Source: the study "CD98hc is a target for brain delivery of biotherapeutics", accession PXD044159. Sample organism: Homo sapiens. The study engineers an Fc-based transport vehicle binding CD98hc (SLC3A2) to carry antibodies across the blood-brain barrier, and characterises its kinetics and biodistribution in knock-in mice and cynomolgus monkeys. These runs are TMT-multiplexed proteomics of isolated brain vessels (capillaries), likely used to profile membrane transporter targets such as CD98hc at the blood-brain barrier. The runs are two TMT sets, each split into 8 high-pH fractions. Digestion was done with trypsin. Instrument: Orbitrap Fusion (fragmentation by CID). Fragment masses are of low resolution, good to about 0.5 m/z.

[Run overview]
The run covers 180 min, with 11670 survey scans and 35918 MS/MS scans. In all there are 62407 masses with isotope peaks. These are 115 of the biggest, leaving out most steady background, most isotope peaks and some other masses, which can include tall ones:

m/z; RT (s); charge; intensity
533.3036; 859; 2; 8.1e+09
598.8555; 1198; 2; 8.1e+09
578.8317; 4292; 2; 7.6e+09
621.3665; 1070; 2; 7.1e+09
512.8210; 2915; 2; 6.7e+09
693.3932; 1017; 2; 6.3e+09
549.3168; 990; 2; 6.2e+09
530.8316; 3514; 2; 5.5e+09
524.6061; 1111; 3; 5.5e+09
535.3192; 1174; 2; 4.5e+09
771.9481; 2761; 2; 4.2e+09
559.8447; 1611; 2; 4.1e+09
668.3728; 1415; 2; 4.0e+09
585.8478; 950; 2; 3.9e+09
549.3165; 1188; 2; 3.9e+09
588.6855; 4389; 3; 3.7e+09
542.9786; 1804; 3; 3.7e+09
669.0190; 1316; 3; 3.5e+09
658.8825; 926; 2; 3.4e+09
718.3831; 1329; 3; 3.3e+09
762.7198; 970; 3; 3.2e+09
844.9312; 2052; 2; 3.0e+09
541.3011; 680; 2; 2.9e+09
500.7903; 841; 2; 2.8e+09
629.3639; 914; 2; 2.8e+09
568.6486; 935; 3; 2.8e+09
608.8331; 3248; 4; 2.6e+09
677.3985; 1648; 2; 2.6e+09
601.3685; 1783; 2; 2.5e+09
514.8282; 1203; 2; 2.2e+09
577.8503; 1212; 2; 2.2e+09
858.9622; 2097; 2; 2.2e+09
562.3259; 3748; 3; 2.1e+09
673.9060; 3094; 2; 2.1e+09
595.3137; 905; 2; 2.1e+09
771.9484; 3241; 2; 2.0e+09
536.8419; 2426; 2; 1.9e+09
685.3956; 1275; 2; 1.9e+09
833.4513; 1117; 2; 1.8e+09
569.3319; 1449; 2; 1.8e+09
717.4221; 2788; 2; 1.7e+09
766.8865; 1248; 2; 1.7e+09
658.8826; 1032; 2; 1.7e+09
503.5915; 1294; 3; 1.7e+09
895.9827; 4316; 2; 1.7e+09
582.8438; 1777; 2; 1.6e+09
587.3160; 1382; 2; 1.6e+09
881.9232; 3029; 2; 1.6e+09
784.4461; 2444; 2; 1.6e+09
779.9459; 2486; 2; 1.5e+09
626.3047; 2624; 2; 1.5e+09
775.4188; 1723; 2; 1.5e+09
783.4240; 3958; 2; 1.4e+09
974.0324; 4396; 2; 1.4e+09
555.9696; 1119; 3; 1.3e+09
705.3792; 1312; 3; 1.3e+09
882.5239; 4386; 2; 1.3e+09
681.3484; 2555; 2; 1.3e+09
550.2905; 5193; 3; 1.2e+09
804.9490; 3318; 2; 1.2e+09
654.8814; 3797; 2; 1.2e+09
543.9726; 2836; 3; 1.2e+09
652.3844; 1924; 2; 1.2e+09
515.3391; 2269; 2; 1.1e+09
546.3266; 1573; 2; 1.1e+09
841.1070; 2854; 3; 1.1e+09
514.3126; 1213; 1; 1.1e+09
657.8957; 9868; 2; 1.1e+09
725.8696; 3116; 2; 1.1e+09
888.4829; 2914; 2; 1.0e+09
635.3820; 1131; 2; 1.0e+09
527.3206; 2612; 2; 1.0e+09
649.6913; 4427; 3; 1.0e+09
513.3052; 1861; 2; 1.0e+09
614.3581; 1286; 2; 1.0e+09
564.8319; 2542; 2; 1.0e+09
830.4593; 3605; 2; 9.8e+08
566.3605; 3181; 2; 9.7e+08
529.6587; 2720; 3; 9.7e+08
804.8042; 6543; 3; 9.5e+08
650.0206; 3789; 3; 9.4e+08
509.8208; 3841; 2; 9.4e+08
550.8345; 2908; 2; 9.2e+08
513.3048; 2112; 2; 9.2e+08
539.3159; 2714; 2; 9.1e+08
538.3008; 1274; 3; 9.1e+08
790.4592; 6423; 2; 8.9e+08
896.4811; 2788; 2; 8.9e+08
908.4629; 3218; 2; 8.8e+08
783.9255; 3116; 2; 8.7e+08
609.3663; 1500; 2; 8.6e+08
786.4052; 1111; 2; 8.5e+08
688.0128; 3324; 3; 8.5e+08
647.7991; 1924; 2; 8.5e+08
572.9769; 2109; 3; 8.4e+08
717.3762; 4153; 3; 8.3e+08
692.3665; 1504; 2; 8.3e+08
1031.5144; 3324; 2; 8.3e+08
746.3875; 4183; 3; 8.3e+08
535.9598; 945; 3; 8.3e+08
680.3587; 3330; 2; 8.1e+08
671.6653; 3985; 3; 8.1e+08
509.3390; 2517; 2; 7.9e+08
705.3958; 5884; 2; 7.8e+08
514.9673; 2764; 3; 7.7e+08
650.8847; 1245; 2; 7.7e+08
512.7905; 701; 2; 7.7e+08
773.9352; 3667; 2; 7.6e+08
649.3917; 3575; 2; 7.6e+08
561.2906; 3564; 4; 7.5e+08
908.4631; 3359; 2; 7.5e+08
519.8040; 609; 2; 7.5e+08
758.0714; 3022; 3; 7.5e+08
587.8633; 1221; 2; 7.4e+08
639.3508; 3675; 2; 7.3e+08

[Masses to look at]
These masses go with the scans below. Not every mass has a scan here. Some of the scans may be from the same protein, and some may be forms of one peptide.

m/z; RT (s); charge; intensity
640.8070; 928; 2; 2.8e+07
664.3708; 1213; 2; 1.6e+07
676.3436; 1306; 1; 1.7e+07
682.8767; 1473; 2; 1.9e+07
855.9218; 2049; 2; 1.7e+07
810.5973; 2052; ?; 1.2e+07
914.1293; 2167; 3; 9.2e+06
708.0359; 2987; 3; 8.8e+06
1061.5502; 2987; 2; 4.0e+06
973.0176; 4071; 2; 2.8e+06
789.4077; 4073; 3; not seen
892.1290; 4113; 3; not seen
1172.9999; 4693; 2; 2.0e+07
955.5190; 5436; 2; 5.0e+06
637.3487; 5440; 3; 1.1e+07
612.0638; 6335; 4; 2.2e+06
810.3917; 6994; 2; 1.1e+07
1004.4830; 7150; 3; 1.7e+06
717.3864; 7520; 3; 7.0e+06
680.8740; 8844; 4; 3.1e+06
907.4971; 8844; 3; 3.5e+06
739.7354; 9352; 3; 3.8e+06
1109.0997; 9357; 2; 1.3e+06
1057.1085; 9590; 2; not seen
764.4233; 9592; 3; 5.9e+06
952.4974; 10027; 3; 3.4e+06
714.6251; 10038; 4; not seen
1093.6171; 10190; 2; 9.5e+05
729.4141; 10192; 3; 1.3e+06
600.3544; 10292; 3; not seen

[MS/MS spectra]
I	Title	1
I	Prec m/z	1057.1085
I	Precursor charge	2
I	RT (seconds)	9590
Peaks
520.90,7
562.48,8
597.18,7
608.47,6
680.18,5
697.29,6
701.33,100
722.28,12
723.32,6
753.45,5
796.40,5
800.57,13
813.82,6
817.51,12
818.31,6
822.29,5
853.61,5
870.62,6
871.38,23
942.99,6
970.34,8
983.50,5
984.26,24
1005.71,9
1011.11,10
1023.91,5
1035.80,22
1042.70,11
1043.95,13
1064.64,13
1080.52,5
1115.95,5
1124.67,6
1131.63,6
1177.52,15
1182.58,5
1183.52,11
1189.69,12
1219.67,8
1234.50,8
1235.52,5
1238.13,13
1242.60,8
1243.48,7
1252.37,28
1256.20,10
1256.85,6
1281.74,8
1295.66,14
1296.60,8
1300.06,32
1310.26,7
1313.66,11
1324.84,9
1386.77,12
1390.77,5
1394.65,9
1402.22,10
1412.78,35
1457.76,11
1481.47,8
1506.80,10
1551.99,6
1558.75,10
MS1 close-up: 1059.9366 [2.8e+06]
Candidate: VSVQLEASPAFLAVPVEK(tmt)
Reliability: fairly confident, 90%
From: Alpha-2-macroglobulin (A2M, P01023)
Ion assignments: 701.33 y4, 796.40 b8-H2O, 800.57 y5, 853.61 y6-H2O, 871.38 y6, 1131.63 y8, 1242.60 b12, 1243.48 b12+i, 1281.74 y10-H2O, 1295.66 b13-H2O, 1300.06 y10, 1313.66 b13, 1386.77 y11, 1394.65 b14-H2O, 1412.78 b14, 1457.76 y12

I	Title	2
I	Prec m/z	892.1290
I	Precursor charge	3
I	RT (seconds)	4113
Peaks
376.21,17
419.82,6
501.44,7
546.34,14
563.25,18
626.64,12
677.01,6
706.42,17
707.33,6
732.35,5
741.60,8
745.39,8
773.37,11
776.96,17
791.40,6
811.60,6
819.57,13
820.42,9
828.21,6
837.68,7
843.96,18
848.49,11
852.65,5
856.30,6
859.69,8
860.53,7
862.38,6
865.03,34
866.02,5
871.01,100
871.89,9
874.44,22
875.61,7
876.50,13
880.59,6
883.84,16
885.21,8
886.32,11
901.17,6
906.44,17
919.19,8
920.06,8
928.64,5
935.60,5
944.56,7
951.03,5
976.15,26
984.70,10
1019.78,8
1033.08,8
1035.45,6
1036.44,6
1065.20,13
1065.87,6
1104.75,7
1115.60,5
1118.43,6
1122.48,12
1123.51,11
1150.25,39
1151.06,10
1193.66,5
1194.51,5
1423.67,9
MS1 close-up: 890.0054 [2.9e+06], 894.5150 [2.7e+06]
Candidate: (tmt)-M(ox)PHVQYIHTEASESLC(cam)GLK(tmt)
Reliability: confident, 99%
From: Metalloproteinase inhibitor 3 (TIMP3, P35625)
Ion assignments: 376.21 y1, 419.82 b5(2+), 501.44 b6(2+), 546.34 y3, 677.01 b9(2+), 706.42 y4, 707.33 y4+i, 732.35 b10-H2O(2+), 741.60 b10(2+), 776.96 b11(2+), 819.57 y5, 837.68 y13(2+), 886.32 p-H2O(3+), 906.44 y6, 928.64 b14(2+), 976.15 b15-H2O(2+), 1035.45 y7, 1065.20 b16(2+), 1122.48 y8, 1150.25 b18(2+), 1193.66 y9, 1423.67 y11

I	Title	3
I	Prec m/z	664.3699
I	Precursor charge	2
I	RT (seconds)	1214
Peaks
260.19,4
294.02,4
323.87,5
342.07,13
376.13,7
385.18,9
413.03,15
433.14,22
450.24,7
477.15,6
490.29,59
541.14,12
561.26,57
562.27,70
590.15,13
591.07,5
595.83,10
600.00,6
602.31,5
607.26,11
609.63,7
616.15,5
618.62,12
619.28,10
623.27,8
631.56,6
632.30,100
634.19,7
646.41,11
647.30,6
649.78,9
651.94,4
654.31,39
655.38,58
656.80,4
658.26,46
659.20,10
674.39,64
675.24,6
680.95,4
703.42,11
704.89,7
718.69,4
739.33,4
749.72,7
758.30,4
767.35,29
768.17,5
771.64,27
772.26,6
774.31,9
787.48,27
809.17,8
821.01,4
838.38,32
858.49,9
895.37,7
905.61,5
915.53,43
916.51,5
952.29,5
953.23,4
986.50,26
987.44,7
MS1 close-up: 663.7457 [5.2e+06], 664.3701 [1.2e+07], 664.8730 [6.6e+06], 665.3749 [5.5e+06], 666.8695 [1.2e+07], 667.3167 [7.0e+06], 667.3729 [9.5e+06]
Candidate: M(ox)GHAGAIIAGGK(tmt)
Reliability: confident, 99%
From: Succinate--CoA ligase [ADP/GDP-forming] subunit alpha, mitochondrial (SUCLG1, P53597)
Ion assignments: 342.07 b3, 376.13 y1, 385.18 a4, 413.03 b4, 433.14 y2, 490.29 y3, 541.14 b6, 561.26 y4, 562.27 y10(2+), 654.31 b7, 655.38 p-H2O(2+), 674.39 y5, 675.24 y5+i, 739.33 a8, 767.35 b8, 768.17 b8+i, 787.48 y6, 838.38 b9, 858.49 y7, 895.37 b10, 915.53 y8, 916.51 y8+i, 952.29 b11, 986.50 y9, 987.44 y9+i

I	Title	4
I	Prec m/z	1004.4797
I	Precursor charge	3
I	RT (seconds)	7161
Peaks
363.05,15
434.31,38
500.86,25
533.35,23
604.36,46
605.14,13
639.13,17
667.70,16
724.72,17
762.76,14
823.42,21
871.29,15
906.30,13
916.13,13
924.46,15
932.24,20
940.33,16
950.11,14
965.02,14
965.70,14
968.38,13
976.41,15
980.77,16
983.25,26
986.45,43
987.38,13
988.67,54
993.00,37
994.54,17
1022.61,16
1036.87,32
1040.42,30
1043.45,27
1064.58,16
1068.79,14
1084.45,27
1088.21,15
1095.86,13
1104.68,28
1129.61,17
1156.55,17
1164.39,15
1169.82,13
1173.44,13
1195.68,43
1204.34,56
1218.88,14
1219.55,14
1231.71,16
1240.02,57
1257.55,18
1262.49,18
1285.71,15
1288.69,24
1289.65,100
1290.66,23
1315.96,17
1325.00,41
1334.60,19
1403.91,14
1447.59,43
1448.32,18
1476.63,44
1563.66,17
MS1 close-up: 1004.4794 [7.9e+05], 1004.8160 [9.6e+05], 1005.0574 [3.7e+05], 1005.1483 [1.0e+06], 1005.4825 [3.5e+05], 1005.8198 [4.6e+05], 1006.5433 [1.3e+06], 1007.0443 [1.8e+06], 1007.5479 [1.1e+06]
Candidate: (tmt)-GAGAASSTDSLDTLSNGPEGC(cam)MVAVATSR
Reliability: fairly confident, 90%
From: Neurofilament heavy polypeptide (NEFH, P12036)
Ion assignments: 434.31 y4, 533.35 y5, 604.36 y6, 724.72 y14(2+), 994.54 y9, 1129.61 b11-H2O, 1195.68 b23-H2O(2+), 1204.34 b23(2+), 1240.02 b24(2+), 1262.49 b12, 1289.65 b25(2+), 1325.00 b26(2+), 1334.60 y13, 1476.63 b14, 1563.66 b15

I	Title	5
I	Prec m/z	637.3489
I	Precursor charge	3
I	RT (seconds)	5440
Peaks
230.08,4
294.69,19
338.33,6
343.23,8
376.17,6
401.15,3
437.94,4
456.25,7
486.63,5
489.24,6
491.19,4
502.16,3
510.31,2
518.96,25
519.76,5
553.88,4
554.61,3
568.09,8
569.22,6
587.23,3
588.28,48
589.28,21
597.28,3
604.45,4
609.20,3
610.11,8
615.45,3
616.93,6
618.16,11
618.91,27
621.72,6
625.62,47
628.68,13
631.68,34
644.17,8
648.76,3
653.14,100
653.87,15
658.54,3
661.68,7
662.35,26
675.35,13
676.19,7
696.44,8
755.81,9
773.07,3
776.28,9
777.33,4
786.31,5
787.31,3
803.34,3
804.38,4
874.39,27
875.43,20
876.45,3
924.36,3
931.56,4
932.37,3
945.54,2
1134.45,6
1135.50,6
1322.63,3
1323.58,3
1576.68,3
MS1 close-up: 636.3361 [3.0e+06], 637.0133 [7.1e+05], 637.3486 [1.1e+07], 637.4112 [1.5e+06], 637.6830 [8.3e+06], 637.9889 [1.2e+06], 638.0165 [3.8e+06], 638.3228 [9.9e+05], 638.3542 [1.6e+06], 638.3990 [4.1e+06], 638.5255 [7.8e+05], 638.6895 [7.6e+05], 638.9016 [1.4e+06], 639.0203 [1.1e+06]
Candidate: (tmt)-IYAPEAPYTSPDK(tmt)
Reliability: confident, 99%
From: Sister chromatid cohesion protein PDS5 homolog B (PDS5B, Q9NTI5)
Ion assignments: 294.69 y3(2+), 343.23 b1, 376.17 y1, 491.19 y2, 518.96 y7(2+), 568.09 b8(2+), 588.28 y3, 589.28 y3+i, 618.16 b9(2+), 618.91 y9(2+), 631.68 p-H2O(3+), 653.14 b10-H2O(2+), 661.68 b10(2+), 675.35 y4, 676.19 y4+i, 776.28 y5, 777.33 y5+i, 803.34 b5, 874.39 b6, 1134.45 b8, 1322.63 b10

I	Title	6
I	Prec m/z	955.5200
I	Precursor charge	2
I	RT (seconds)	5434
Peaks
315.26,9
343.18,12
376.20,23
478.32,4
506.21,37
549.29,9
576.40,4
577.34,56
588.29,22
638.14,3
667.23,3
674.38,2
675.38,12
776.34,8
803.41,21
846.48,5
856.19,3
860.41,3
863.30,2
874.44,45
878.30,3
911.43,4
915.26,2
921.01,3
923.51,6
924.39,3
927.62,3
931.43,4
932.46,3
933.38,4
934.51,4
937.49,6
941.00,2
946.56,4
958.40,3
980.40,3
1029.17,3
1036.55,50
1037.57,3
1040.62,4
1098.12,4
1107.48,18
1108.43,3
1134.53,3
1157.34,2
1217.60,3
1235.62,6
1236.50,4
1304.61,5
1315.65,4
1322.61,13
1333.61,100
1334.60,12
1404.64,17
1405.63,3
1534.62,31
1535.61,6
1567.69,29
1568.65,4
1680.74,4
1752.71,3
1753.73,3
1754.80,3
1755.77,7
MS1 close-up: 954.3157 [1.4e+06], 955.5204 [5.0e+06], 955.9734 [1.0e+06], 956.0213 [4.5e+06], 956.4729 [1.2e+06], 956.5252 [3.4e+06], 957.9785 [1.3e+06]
The same neutral mass as scan 5, in a different charge state and at about the same time. Recurring here: that scan's b5, b6, b8, b10, y1, y3, y4 and y5.
Candidate: (tmt)-IYAPEAPYTSPDK(tmt)
Reliability: confident, 99%
From: Sister chromatid cohesion protein PDS5 homolog B (PDS5B, Q9NTI5)
Ion assignments: 315.26 a1, 343.18 b1, 376.20 y1, 478.32 a2, 506.21 b2, 549.29 a3, 577.34 b3, 588.29 y3, 667.23 y10(2+), 674.38 b4, 675.38 y4, 776.34 y5, 803.41 b5, 846.48 a6, 874.44 b6, 946.56 p-H2O(2+), 1036.55 y7, 1037.57 y7+i, 1107.48 y8, 1108.43 y8+i, 1134.53 b8, 1217.60 b9-H2O, 1235.62 b9, 1304.61 b10-H2O, 1315.65 y10-H2O, 1322.61 b10, 1333.61 y10, 1334.60 y10+i, 1404.64 y11, 1405.63 y11+i, 1534.62 b12, 1535.61 b12+i, 1567.69 y12, 1568.65 y12+i

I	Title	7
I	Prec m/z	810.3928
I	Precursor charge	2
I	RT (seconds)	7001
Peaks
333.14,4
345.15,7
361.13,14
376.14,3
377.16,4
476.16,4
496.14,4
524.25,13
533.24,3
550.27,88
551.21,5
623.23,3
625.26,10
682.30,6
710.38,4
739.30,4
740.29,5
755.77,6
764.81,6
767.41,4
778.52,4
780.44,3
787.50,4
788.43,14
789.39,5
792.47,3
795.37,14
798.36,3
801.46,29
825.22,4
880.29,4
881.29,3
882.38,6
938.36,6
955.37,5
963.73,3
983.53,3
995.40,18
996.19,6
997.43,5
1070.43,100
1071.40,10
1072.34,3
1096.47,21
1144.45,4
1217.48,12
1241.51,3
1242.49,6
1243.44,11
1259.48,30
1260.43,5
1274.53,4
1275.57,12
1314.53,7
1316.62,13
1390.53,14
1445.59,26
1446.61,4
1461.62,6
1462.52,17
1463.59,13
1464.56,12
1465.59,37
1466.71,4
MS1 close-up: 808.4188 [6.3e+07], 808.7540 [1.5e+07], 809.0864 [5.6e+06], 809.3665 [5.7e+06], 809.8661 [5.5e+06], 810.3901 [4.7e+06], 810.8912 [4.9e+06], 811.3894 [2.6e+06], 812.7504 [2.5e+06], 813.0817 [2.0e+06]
Candidate: (tmt)-MYTGLC(cam)N(deam)FVER
Reliability: confident, 99%
From: Metalloproteinase inhibitor 3 (TIMP3, P35625)
Ion assignments: 361.13 b1, 496.14 a2, 524.25 b2, 533.24 y4-NH3, 550.27 y4, 551.21 y4+i, 625.26 b3, 682.30 b4, 767.41 a5, 795.37 b5, 801.46 p-H2O(2+), 825.22 y6, 938.36 y7, 955.37 b6, 995.40 y8, 1070.43 b7, 1071.40 b7+i, 1096.47 y9, 1217.48 b8, 1241.51 y10-H2O, 1242.49 y10-NH3, 1259.48 y10, 1260.43 y10+i, 1316.62 b9, 1445.59 b10, 1446.61 b10+i

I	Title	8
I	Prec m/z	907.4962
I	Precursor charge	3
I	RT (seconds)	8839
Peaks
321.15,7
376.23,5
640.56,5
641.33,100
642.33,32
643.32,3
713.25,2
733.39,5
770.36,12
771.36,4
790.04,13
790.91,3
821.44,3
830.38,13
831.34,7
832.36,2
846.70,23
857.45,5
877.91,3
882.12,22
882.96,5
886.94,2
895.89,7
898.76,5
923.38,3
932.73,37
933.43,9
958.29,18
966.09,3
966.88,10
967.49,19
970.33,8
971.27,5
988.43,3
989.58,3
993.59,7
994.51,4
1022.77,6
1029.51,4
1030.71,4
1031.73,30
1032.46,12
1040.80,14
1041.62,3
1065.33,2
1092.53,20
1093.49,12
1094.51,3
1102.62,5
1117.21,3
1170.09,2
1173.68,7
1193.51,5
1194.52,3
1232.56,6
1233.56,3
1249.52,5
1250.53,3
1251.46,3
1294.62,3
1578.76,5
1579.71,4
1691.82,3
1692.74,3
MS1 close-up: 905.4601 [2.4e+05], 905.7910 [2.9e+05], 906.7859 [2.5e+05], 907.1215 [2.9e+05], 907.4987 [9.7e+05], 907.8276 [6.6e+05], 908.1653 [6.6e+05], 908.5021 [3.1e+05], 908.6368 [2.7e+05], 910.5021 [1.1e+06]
Candidate: (tmt)-SDIDAVYVTTNGIIATSEPPAK(tmt)
Reliability: confident, 99%
From: Nidogen-1 (NID1, P14543)
Ion assignments: 321.15 y4(2+), 376.23 y1, 641.33 y4, 642.33 y4+i, 713.25 b5-H2O, 733.39 b12(2+), 770.36 y5, 771.36 y5+i, 790.04 b13(2+), 830.38 b6, 831.34 b6+i, 846.70 b14(2+), 857.45 y6, 882.12 b15(2+), 923.38 b16-H2O(2+), 932.73 b16(2+), 958.29 y7, 966.88 b17-H2O(2+), 1029.51 y8, 1040.80 b18(2+), 1092.53 b8, 1093.49 b8+i, 1193.51 b9, 1194.52 b9+i, 1294.62 b10, 1578.76 b13, 1579.71 b13+i, 1691.82 b14, 1692.74 b14+i

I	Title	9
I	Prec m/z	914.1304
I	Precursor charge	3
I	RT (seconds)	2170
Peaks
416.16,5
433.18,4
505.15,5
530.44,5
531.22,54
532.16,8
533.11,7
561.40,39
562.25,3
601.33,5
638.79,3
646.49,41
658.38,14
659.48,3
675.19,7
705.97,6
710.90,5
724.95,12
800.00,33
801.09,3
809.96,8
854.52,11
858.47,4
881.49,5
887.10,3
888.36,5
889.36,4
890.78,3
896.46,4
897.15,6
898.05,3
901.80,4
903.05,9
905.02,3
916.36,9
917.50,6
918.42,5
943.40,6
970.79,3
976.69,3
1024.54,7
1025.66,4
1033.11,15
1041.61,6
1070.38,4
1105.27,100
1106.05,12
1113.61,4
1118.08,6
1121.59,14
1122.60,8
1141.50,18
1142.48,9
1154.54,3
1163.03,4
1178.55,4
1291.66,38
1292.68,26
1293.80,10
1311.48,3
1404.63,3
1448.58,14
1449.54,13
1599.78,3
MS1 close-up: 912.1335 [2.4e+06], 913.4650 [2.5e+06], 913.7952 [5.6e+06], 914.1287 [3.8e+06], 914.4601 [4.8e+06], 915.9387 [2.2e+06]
Candidate: none found

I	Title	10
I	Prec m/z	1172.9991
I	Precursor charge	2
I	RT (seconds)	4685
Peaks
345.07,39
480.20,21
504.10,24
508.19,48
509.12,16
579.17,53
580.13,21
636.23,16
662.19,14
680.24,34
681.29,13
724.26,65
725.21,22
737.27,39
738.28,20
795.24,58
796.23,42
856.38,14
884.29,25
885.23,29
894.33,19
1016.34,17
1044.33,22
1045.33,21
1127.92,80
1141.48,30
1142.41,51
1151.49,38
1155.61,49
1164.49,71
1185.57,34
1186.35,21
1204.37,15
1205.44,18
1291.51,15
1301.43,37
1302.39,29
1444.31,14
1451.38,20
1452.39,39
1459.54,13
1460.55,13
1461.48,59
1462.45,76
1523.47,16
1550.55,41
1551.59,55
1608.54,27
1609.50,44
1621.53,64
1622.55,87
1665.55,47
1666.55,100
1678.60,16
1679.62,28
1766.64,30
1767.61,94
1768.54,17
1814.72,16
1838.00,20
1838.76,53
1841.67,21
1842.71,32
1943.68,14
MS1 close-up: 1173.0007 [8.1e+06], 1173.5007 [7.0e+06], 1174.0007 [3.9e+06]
Candidate: (tmt)-DYATGFC(cam)C(cam)SC(cam)VAGYTGNGR
Reliability: confident, 99%
From: Nidogen-1 (NID1, P14543)
Ion assignments: 345.07 b1, 480.20 a2, 504.10 y5, 508.19 b2, 509.12 b2+i, 579.17 b3, 580.13 b3+i, 662.19 b4-H2O, 680.24 b4, 681.29 b4+i, 724.26 y7, 725.21 y7+i, 737.27 b5, 738.28 b5+i, 795.24 y8, 856.38 a6, 884.29 b6, 894.33 y9, 1016.34 a7, 1044.33 b7, 1141.48 y11, 1204.37 b8, 1291.51 b9, 1301.43 y12, 1302.39 y12+i, 1451.38 b10, 1461.48 y13, 1550.55 b11, 1608.54 y14, 1621.53 b12, 1665.55 y15, 1678.60 b13, 1766.64 y16, 1841.67 b14

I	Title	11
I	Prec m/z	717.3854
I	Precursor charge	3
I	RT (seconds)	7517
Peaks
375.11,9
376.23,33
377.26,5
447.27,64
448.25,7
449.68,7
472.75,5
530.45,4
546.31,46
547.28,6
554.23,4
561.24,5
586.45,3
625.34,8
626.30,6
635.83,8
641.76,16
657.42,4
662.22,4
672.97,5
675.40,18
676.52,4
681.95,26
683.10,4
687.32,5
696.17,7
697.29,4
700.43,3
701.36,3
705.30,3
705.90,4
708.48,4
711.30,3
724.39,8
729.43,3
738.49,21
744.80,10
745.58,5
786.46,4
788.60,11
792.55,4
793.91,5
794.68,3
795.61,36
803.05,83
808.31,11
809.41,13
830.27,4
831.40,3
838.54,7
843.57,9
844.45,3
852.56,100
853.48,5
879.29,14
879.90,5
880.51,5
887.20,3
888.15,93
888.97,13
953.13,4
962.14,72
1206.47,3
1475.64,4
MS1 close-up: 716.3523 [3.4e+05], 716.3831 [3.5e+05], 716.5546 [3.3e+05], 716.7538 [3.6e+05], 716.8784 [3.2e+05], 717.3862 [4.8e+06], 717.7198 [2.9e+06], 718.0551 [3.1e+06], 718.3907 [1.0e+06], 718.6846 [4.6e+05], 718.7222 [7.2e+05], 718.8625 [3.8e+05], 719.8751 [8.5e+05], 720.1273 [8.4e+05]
Candidate: NIFWTDSNLDRIEVAK(tmt)
Reliability: confident, 99%
From: Nidogen-1 (NID1, P14543)
Ion assignments: 375.11 b3, 376.23 y1, 377.26 y1+i, 447.27 y2, 448.25 y2+i, 472.75 y6(2+), 546.31 y3, 547.28 y3+i, 561.24 b4, 635.83 y14-H2O(3+) or y9-NH3(2+), 641.76 y14(3+), 657.42 y4-H2O, 662.22 b5, 675.40 y4, 676.52 y4+i, 681.95 b11(2+), 687.32 y10(2+), 738.49 b12(2+), 744.80 y11(2+), 788.60 y5, 795.61 y12(2+), 803.05 b13(2+), 843.57 b14-H2O(2+), 852.56 b14(2+), 888.15 b15(2+), 962.14 y14(2+), 1206.47 b10, 1475.64 b12

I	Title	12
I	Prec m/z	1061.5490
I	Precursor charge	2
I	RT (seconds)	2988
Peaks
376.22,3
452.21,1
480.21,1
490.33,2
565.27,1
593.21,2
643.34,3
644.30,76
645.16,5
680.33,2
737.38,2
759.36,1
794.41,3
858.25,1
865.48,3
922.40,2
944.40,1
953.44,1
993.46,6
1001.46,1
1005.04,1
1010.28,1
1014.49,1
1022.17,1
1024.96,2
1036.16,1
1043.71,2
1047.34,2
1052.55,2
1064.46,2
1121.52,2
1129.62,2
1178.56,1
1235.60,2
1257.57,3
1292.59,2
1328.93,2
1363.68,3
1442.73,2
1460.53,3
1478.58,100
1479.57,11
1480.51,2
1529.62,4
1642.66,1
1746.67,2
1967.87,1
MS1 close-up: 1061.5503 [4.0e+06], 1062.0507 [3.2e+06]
Candidate: (tmt)-SYLSGGAGAAGGGGADPGNK(tmt)
Reliability: confident, 99%
From: Transcriptional repressor protein YY1 (YY1, P25490)
Ion assignments: 376.22 y1, 452.21 a2, 480.21 b2, 490.33 y2, 593.21 b3, 644.30 y4, 645.16 y4+i, 680.33 b4, 737.38 b5, 759.36 y5, 794.41 b6, 865.48 b7, 922.40 b8, 944.40 y8, 993.46 b9, 1001.46 y9, 1064.46 b10, 1121.52 b11, 1129.62 y11, 1178.56 b12, 1235.60 b13, 1257.57 y13, 1292.59 b14, 1363.68 b15, 1460.53 b16-H2O, 1478.58 b16, 1479.57 b16+i, 1529.62 y17

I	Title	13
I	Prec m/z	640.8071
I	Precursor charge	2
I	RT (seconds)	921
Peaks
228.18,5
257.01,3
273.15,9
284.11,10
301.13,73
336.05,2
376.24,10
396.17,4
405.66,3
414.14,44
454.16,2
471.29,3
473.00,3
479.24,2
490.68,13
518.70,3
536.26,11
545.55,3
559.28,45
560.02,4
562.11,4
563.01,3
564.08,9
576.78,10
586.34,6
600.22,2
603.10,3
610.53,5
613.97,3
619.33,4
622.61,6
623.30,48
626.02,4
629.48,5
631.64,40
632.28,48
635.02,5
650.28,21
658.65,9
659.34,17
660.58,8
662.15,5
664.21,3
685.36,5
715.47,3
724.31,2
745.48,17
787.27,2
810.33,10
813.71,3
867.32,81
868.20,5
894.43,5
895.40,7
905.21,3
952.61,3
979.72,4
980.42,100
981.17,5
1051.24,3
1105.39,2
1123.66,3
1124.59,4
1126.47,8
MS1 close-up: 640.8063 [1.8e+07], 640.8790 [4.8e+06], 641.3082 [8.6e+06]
Candidate: YHLGC(cam)NC(cam)K(tmt)
Reliability: confident, 99%
From: Metalloproteinase inhibitor 3 (TIMP3, P35625)
Ion assignments: 273.15 a2, 301.13 b2, 376.24 y1, 396.17 b3-H2O, 405.66 y4(2+), 414.14 b3, 471.29 b4, 490.68 y6(2+), 536.26 y2, 559.28 y7(2+), 631.64 p-H2O(2+), 650.28 y3, 810.33 y4, 867.32 y5, 868.20 y5+i, 905.21 b7, 980.42 y6

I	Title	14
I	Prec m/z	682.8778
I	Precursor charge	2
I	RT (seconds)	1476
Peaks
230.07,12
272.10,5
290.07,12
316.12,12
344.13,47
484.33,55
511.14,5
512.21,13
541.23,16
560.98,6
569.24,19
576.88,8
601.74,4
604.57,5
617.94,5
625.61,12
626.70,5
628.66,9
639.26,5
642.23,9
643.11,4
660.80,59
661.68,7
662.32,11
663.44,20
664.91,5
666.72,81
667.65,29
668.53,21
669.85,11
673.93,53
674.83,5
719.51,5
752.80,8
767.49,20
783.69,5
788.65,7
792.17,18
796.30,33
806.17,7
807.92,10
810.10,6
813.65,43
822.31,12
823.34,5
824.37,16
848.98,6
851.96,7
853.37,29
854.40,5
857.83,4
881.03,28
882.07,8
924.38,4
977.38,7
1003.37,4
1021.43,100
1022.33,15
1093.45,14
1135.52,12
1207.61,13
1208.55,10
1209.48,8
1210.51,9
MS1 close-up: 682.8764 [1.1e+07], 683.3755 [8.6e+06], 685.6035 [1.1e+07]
Candidate: (tmt)-NPAGPSAPATPR
Reliability: confident, 99%
From: Sodium- and chloride-dependent GABA transporter 2 (SLC6A13, Q9NSD5)
Ion assignments: 272.10 y2, 316.12 a1, 344.13 b1, 484.33 a3, 511.14 y11(2+), 512.21 b3, 541.23 y5, 569.24 b4, 673.93 p-H2O(2+), 796.30 y8, 824.37 b7, 853.37 y9, 854.40 y9+i, 924.38 y10, 1003.37 y11-H2O, 1021.43 y11, 1022.33 y11+i, 1093.45 b10

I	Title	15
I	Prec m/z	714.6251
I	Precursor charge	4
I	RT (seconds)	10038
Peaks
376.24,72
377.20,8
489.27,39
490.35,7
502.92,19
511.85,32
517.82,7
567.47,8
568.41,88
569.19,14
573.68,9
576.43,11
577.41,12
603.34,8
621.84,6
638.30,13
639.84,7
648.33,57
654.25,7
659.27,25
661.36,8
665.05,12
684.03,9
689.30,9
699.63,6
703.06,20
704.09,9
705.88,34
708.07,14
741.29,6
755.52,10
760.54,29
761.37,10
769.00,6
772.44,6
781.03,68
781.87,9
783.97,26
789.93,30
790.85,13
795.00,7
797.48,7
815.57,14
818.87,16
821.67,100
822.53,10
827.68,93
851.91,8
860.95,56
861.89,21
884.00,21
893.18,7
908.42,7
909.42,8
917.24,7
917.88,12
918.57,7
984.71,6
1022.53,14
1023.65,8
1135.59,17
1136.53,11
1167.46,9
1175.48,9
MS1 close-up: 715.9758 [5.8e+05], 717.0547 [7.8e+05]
Candidate: (tmt)-ETTFNSLLC(cam)PSGGEVSEELSLK(tmt)
Reliability: confident, 99%
From: Alpha-2-macroglobulin (A2M, P01023)
Ion assignments: 376.24 y1, 377.20 y1+i, 489.27 y2, 490.35 y2+i, 511.85 b7(2+), 517.82 y7(2+), 567.47 y8(2+), 568.41 b8(2+), 576.43 y3, 648.33 b9(2+), 689.30 y11(2+) or y4, 769.00 b12(2+), 781.03 y13(2+), 797.48 b13(2+), 851.91 y14-H2O(2+), 860.95 y14(2+), 908.42 y15-H2O(2+), 909.42 b6, 917.88 y15(2+), 1022.53 b7, 1023.65 b7+i, 1135.59 b8, 1136.53 b8+i

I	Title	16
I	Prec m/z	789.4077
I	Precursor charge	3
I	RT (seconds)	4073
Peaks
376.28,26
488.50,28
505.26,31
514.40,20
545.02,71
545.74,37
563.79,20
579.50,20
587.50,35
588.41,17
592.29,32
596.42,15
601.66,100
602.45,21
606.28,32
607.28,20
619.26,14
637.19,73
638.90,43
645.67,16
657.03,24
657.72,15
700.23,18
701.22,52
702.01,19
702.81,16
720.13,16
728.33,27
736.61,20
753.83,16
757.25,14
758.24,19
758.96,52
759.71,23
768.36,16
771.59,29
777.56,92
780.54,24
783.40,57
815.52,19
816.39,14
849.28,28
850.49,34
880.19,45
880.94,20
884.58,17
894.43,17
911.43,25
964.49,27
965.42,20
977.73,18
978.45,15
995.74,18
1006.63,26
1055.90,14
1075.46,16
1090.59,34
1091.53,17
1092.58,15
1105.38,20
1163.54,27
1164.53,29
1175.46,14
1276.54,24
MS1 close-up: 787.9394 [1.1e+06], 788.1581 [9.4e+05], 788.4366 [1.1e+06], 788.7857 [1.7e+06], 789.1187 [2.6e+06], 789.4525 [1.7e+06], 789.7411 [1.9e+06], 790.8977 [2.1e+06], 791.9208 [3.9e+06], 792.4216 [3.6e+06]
Candidate: HNVYINGITYTPVSSTNEK(tmt)
Reliability: confident, 99%
From: Alpha-2-macroglobulin (A2M, P01023)
Ion assignments: 376.28 y1, 505.26 y2, 514.40 b4, 545.74 y8(2+), 579.50 b10-H2O(2+), 596.42 y9(2+), 619.26 y3, 638.90 b11(2+), 771.59 b14-H2O(2+), 780.54 b14(2+), 783.40 p-H2O(3+), 894.43 y6, 911.43 b8, 1090.59 y8, 1091.53 y8+i, 1175.46 b10, 1276.54 b11

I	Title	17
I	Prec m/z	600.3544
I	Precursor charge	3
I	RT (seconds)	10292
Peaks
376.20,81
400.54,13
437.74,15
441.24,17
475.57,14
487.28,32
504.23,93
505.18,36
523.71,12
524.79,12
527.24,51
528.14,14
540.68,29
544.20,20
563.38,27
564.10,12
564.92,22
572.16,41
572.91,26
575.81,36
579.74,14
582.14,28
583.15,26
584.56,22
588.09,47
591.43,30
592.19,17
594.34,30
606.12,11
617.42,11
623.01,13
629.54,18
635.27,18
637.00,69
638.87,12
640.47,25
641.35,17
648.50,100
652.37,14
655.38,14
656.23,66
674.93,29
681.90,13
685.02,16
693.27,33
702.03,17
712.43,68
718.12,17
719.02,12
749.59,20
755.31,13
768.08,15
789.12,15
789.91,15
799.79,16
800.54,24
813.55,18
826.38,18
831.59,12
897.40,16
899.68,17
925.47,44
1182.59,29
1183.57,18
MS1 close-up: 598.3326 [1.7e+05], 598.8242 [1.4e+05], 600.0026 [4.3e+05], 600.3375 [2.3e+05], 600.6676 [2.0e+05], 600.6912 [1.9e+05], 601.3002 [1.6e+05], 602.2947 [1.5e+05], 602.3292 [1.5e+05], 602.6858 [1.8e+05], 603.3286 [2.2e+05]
Candidate: ATQLLEGLVQELQK(tmt)
Reliability: confident, 99%
From: Signal transducer and activator of transcription 5B (STAT5B, P51692) (or a close relative)
Ion assignments: 376.20 y1, 437.74 y5(2+), 487.28 y6(2+) or y2-NH3, 504.23 y2, 505.18 y2+i, 527.24 b5 or b10(2+), 572.16 y8(2+), 594.34 p-H2O(3+), 617.42 y3, 637.00 y9(2+), 648.50 b12(2+), 656.23 b6, 693.27 y10(2+), 712.43 b13(2+), 826.38 b8, 925.47 b9, 1182.59 b11, 1183.57 b11+i

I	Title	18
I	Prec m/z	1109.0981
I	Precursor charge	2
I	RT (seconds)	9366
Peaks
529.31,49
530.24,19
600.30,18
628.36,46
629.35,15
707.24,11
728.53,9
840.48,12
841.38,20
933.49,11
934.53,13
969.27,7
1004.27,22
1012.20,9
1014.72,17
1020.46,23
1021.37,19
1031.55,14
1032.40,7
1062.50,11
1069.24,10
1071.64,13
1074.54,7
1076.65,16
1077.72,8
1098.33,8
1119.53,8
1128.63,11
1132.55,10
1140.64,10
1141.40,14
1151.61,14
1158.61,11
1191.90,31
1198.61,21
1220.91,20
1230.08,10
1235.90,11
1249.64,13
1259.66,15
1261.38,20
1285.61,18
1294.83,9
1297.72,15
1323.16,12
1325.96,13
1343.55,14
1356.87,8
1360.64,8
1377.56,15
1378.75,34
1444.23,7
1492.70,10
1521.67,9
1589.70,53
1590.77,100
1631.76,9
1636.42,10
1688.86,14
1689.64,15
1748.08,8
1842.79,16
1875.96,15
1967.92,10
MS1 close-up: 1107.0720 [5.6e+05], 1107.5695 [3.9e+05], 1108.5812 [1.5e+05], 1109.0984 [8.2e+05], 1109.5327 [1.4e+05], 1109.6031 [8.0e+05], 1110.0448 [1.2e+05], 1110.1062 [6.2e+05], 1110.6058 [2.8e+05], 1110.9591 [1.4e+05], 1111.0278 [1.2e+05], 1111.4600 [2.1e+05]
Candidate: (tmt)-LWVPDEEVSPETMVK(tmt)
Reliability: confident, 99%
From: Sister chromatid cohesion protein PDS5 homolog B (PDS5B, Q9NTI5)
Ion assignments: 529.31 b2, 530.24 b2+i, 600.30 a3, 628.36 b3, 629.35 b3+i, 707.24 y4 or b4-H2O, 840.48 b5, 933.49 y6, 969.27 b6, 1020.46 y7, 1021.37 y7+i, 1119.53 y8, 1360.64 y10-NH3, 1377.56 y10, 1492.70 y11, 1589.70 y12, 1688.86 y13

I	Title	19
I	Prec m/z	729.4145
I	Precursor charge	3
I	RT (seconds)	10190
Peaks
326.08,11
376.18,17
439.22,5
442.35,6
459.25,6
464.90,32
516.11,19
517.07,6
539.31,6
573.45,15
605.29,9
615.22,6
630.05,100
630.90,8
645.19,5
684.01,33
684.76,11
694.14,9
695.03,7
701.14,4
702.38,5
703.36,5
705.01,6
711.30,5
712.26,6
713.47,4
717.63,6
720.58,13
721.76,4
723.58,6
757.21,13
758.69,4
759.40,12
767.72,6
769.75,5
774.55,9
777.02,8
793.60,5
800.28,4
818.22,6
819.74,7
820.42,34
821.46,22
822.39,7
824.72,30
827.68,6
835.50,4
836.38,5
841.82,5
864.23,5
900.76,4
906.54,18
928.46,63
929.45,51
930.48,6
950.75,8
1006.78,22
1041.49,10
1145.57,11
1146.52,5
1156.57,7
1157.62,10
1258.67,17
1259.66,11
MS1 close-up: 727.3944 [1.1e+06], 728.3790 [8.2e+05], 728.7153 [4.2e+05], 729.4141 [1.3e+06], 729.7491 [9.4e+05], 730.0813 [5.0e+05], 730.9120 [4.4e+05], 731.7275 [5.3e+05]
Candidate: (tmt)-LVYSQPLDLPESVEVIR
Reliability: confident, 99%
From: DmX-like protein 2 (DMXL2, Q8TDJ6)
Ion assignments: 442.35 b2, 464.90 y8(2+), 516.11 y4, 517.07 y4+i, 573.45 b8(2+), 605.29 b3, 630.05 b9(2+), 684.01 y12(2+), 702.38 y6, 820.42 b5, 821.46 b5+i, 928.46 y8, 1006.78 b16(2+), 1041.49 y9, 1145.57 b8, 1146.52 b8+i, 1156.57 y10, 1258.67 b9, 1259.66 b9+i

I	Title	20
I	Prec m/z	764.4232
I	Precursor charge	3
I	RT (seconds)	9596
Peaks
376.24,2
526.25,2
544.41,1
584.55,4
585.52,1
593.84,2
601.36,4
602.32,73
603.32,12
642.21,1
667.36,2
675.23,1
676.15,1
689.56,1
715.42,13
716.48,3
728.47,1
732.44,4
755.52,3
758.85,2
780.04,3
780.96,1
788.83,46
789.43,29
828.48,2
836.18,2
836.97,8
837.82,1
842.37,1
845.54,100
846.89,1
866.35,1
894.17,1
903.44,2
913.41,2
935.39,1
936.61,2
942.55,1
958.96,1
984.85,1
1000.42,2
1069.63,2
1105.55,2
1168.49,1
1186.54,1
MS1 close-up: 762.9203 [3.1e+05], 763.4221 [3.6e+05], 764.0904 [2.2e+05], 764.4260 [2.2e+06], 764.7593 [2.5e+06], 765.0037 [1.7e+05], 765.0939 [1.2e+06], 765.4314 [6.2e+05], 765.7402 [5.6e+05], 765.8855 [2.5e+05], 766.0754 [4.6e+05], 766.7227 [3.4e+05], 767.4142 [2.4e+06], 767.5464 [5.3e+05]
Candidate: (tmt)-PDAELSASSVYNLLPEK(tmt)
Reliability: confident, 99%
From: Alpha-2-macroglobulin (A2M, P01023)
Ion assignments: 602.32 y3, 603.32 y3+i, 715.42 y4, 732.44 b12(2+), 755.52 b5, 780.04 b13-H2O(2+), 788.83 b13(2+), 845.54 b14(2+), 913.41 b7, 1105.55 y7

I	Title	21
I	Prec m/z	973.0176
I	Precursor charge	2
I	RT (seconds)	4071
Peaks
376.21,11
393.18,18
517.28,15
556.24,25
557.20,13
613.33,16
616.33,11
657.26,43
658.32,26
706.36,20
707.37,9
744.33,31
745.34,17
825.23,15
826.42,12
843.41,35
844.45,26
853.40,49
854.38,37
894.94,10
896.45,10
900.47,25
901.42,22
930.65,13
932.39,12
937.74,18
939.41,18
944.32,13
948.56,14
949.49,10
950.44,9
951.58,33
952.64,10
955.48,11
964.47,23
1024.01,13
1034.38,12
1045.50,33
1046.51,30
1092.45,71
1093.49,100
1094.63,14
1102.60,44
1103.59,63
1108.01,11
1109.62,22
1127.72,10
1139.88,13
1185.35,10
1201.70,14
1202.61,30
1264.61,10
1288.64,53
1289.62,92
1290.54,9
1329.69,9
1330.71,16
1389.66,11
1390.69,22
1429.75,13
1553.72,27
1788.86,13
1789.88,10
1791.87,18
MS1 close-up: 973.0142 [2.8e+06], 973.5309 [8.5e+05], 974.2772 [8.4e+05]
Candidate: (tmt)-YYTPVPC(cam)ESATAK(tmt)
Reliability: tentative, 50%
Competing matches: anything else, tentative, 50%
From: Signal transducer and activator of transcription 5B (STAT5B, P51692), if the peptide is right
Ion assignments: 376.21 y1, 393.18 b1, 556.24 b2, 657.26 b3, 706.36 y5, 707.37 y5+i, 853.40 b5, 932.39 b6-H2O, 1092.45 y8, 1288.64 y10, 1389.66 y11

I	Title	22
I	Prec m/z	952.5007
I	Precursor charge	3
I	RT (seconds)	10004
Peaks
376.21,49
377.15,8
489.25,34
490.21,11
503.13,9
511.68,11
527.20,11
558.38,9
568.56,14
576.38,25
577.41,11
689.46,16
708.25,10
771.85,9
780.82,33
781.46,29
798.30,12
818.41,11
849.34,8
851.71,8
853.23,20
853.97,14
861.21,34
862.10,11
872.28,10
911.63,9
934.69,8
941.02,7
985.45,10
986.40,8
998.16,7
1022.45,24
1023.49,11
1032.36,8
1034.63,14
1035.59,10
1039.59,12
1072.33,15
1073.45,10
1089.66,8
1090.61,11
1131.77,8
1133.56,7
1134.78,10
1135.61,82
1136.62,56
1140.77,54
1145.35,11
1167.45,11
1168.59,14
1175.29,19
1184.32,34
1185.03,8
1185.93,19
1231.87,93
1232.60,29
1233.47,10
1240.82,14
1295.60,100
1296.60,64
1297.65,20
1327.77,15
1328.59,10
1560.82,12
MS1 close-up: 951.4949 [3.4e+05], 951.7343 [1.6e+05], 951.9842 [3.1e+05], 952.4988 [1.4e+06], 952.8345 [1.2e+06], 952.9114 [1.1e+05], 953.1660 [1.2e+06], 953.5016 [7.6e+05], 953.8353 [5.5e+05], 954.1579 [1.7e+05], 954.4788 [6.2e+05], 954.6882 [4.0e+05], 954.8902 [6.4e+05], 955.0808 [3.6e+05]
Same neutral mass as scan 15, in a different charge state. Shared peaks include that scan's b7, b8, y1, y2, y3, y13(2+) and y14(2+).
Candidate: (tmt)-ETTFNSLLC(cam)PSGGEVSEELSLK(tmt)
Reliability: confident, 99%
From: Alpha-2-macroglobulin (A2M, P01023)
Ion assignments: 376.21 y1, 377.15 y1+i, 489.25 y2, 490.21 y2+i, 558.38 y3-H2O, 576.38 y3, 577.41 y3+i, 689.46 y4, 708.25 b4, 771.85 y13-H2O(2+), 780.82 y13(2+), 818.41 y5, 861.21 y14(2+), 911.63 b15(2+), 1022.45 b7, 1023.49 b7+i, 1034.63 y7, 1035.59 y7+i, 1133.56 y8, 1135.61 b8, 1136.62 b8+i, 1140.77 b19(2+), 1184.32 b20(2+), 1231.87 b21-H2O(2+), 1240.82 b21(2+), 1295.60 b9, 1296.60 b9+i, 1560.82 y13

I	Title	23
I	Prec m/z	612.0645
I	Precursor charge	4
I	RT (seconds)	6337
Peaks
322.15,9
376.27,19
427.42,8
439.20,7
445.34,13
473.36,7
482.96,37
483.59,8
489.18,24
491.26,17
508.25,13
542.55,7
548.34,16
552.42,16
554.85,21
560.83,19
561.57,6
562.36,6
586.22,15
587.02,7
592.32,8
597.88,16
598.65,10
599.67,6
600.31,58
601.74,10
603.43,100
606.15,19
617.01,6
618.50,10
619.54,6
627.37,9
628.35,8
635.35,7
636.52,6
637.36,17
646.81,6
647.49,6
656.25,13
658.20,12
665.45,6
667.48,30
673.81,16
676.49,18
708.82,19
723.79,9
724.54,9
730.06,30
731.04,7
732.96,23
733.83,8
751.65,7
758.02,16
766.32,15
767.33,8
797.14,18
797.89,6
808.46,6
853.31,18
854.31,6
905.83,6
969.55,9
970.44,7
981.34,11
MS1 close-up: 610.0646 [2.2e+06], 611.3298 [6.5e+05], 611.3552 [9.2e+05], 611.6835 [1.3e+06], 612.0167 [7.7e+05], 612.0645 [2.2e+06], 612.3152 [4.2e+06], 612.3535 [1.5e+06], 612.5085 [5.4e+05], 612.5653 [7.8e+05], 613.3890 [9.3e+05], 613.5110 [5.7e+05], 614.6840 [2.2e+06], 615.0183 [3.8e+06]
Candidate: (tmt)-AQLEGHAVQSTLQSEEWFR
Reliability: confident, 99%
From: Neurofilament heavy polypeptide (NEFH, P12036)
Ion assignments: 322.15 y2, 491.26 y3-NH3 or y7(2+), 508.25 y3, 637.36 y4, 667.48 b11-H2O(2+), 676.49 b11(2+), 732.96 b12(2+), 766.32 y5, 767.33 y5+i, 797.14 b13(2+), 853.31 y6, 854.31 y6+i, 969.55 b16(2+), 981.34 y7

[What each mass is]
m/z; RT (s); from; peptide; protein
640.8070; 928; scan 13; YHLGC(cam)NC(cam)K(tmt); TIMP3
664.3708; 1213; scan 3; M(ox)GHAGAIIAGGK(tmt); SUCLG1
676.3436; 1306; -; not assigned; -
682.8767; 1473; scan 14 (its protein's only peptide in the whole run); (tmt)-NPAGPSAPATPR; SLC6A13 (rests on one peptide)
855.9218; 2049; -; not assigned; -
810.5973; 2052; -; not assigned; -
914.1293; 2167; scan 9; not assigned; -
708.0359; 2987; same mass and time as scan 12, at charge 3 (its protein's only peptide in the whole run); (tmt)-SYLSGGAGAAGGGGADPGNK(tmt); YY1 (rests on one peptide)
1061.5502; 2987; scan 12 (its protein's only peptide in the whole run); (tmt)-SYLSGGAGAAGGGGADPGNK(tmt); YY1 (rests on one peptide)
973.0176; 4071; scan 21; (tmt)-YYTPVPC(cam)ESATAK(tmt) (uncertain); STAT5B, if the peptide is right
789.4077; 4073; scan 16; HNVYINGITYTPVSSTNEK(tmt); A2M
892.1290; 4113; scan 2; (tmt)-M(ox)PHVQYIHTEASESLC(cam)GLK(tmt); TIMP3
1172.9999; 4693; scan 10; (tmt)-DYATGFC(cam)C(cam)SC(cam)VAGYTGNGR; NID1
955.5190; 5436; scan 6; (tmt)-IYAPEAPYTSPDK(tmt); PDS5B
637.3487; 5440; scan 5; (tmt)-IYAPEAPYTSPDK(tmt); PDS5B
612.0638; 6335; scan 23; (tmt)-AQLEGHAVQSTLQSEEWFR; NEFH
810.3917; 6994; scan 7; (tmt)-MYTGLC(cam)N(deam)FVER; TIMP3
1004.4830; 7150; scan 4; (tmt)-GAGAASSTDSLDTLSNGPEGC(cam)MVAVATSR; NEFH
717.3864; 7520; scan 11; NIFWTDSNLDRIEVAK(tmt); NID1
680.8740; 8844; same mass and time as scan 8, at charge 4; (tmt)-SDIDAVYVTTNGIIATSEPPAK(tmt); NID1
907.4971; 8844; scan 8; (tmt)-SDIDAVYVTTNGIIATSEPPAK(tmt); NID1
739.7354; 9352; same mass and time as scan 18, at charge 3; (tmt)-LWVPDEEVSPETMVK(tmt); PDS5B
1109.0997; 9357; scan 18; (tmt)-LWVPDEEVSPETMVK(tmt); PDS5B
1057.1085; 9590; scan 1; VSVQLEASPAFLAVPVEK(tmt); A2M
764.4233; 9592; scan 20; (tmt)-PDAELSASSVYNLLPEK(tmt); A2M
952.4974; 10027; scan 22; (tmt)-ETTFNSLLC(cam)PSGGEVSEELSLK(tmt); A2M
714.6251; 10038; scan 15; (tmt)-ETTFNSLLC(cam)PSGGEVSEELSLK(tmt); A2M
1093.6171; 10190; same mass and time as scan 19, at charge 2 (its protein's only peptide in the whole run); (tmt)-LVYSQPLDLPESVEVIR; DMXL2 (rests on one peptide)
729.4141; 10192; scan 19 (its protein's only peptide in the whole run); (tmt)-LVYSQPLDLPESVEVIR; DMXL2 (rests on one peptide)
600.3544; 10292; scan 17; ATQLLEGLVQELQK(tmt); STAT5B (or a close relative)

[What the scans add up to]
- Scans 1, 15, 16, 20 and 22: 4 peptides of Alpha-2-macroglobulin (A2M, P01023). These scans cover residues 609-625, 646-664, 824-841 and 913-934 of its 1474 residues.
- Scans 2, 7 and 13: 3 peptides of Metalloproteinase inhibitor 3 (TIMP3, P35625). These scans cover residues 76-94, 113-123 and 139-146 of its 211 residues.
- Scans 4 and 23: 2 peptides of Neurofilament heavy polypeptide (NEFH, P12036). These scans cover residues 67-95 and 276-294 of its 1020 residues.
- Scans 5, 6 and 18: 2 peptides of Sister chromatid cohesion protein PDS5 homolog B (PDS5B, Q9NTI5). These scans cover residues 90-102 and 811-825 of its 1447 residues.
- Scans 8, 10 and 11: 3 peptides of Nidogen-1 (NID1, P14543). These scans cover residues 69-90, 405-423 and 1034-1049 of its 1247 residues.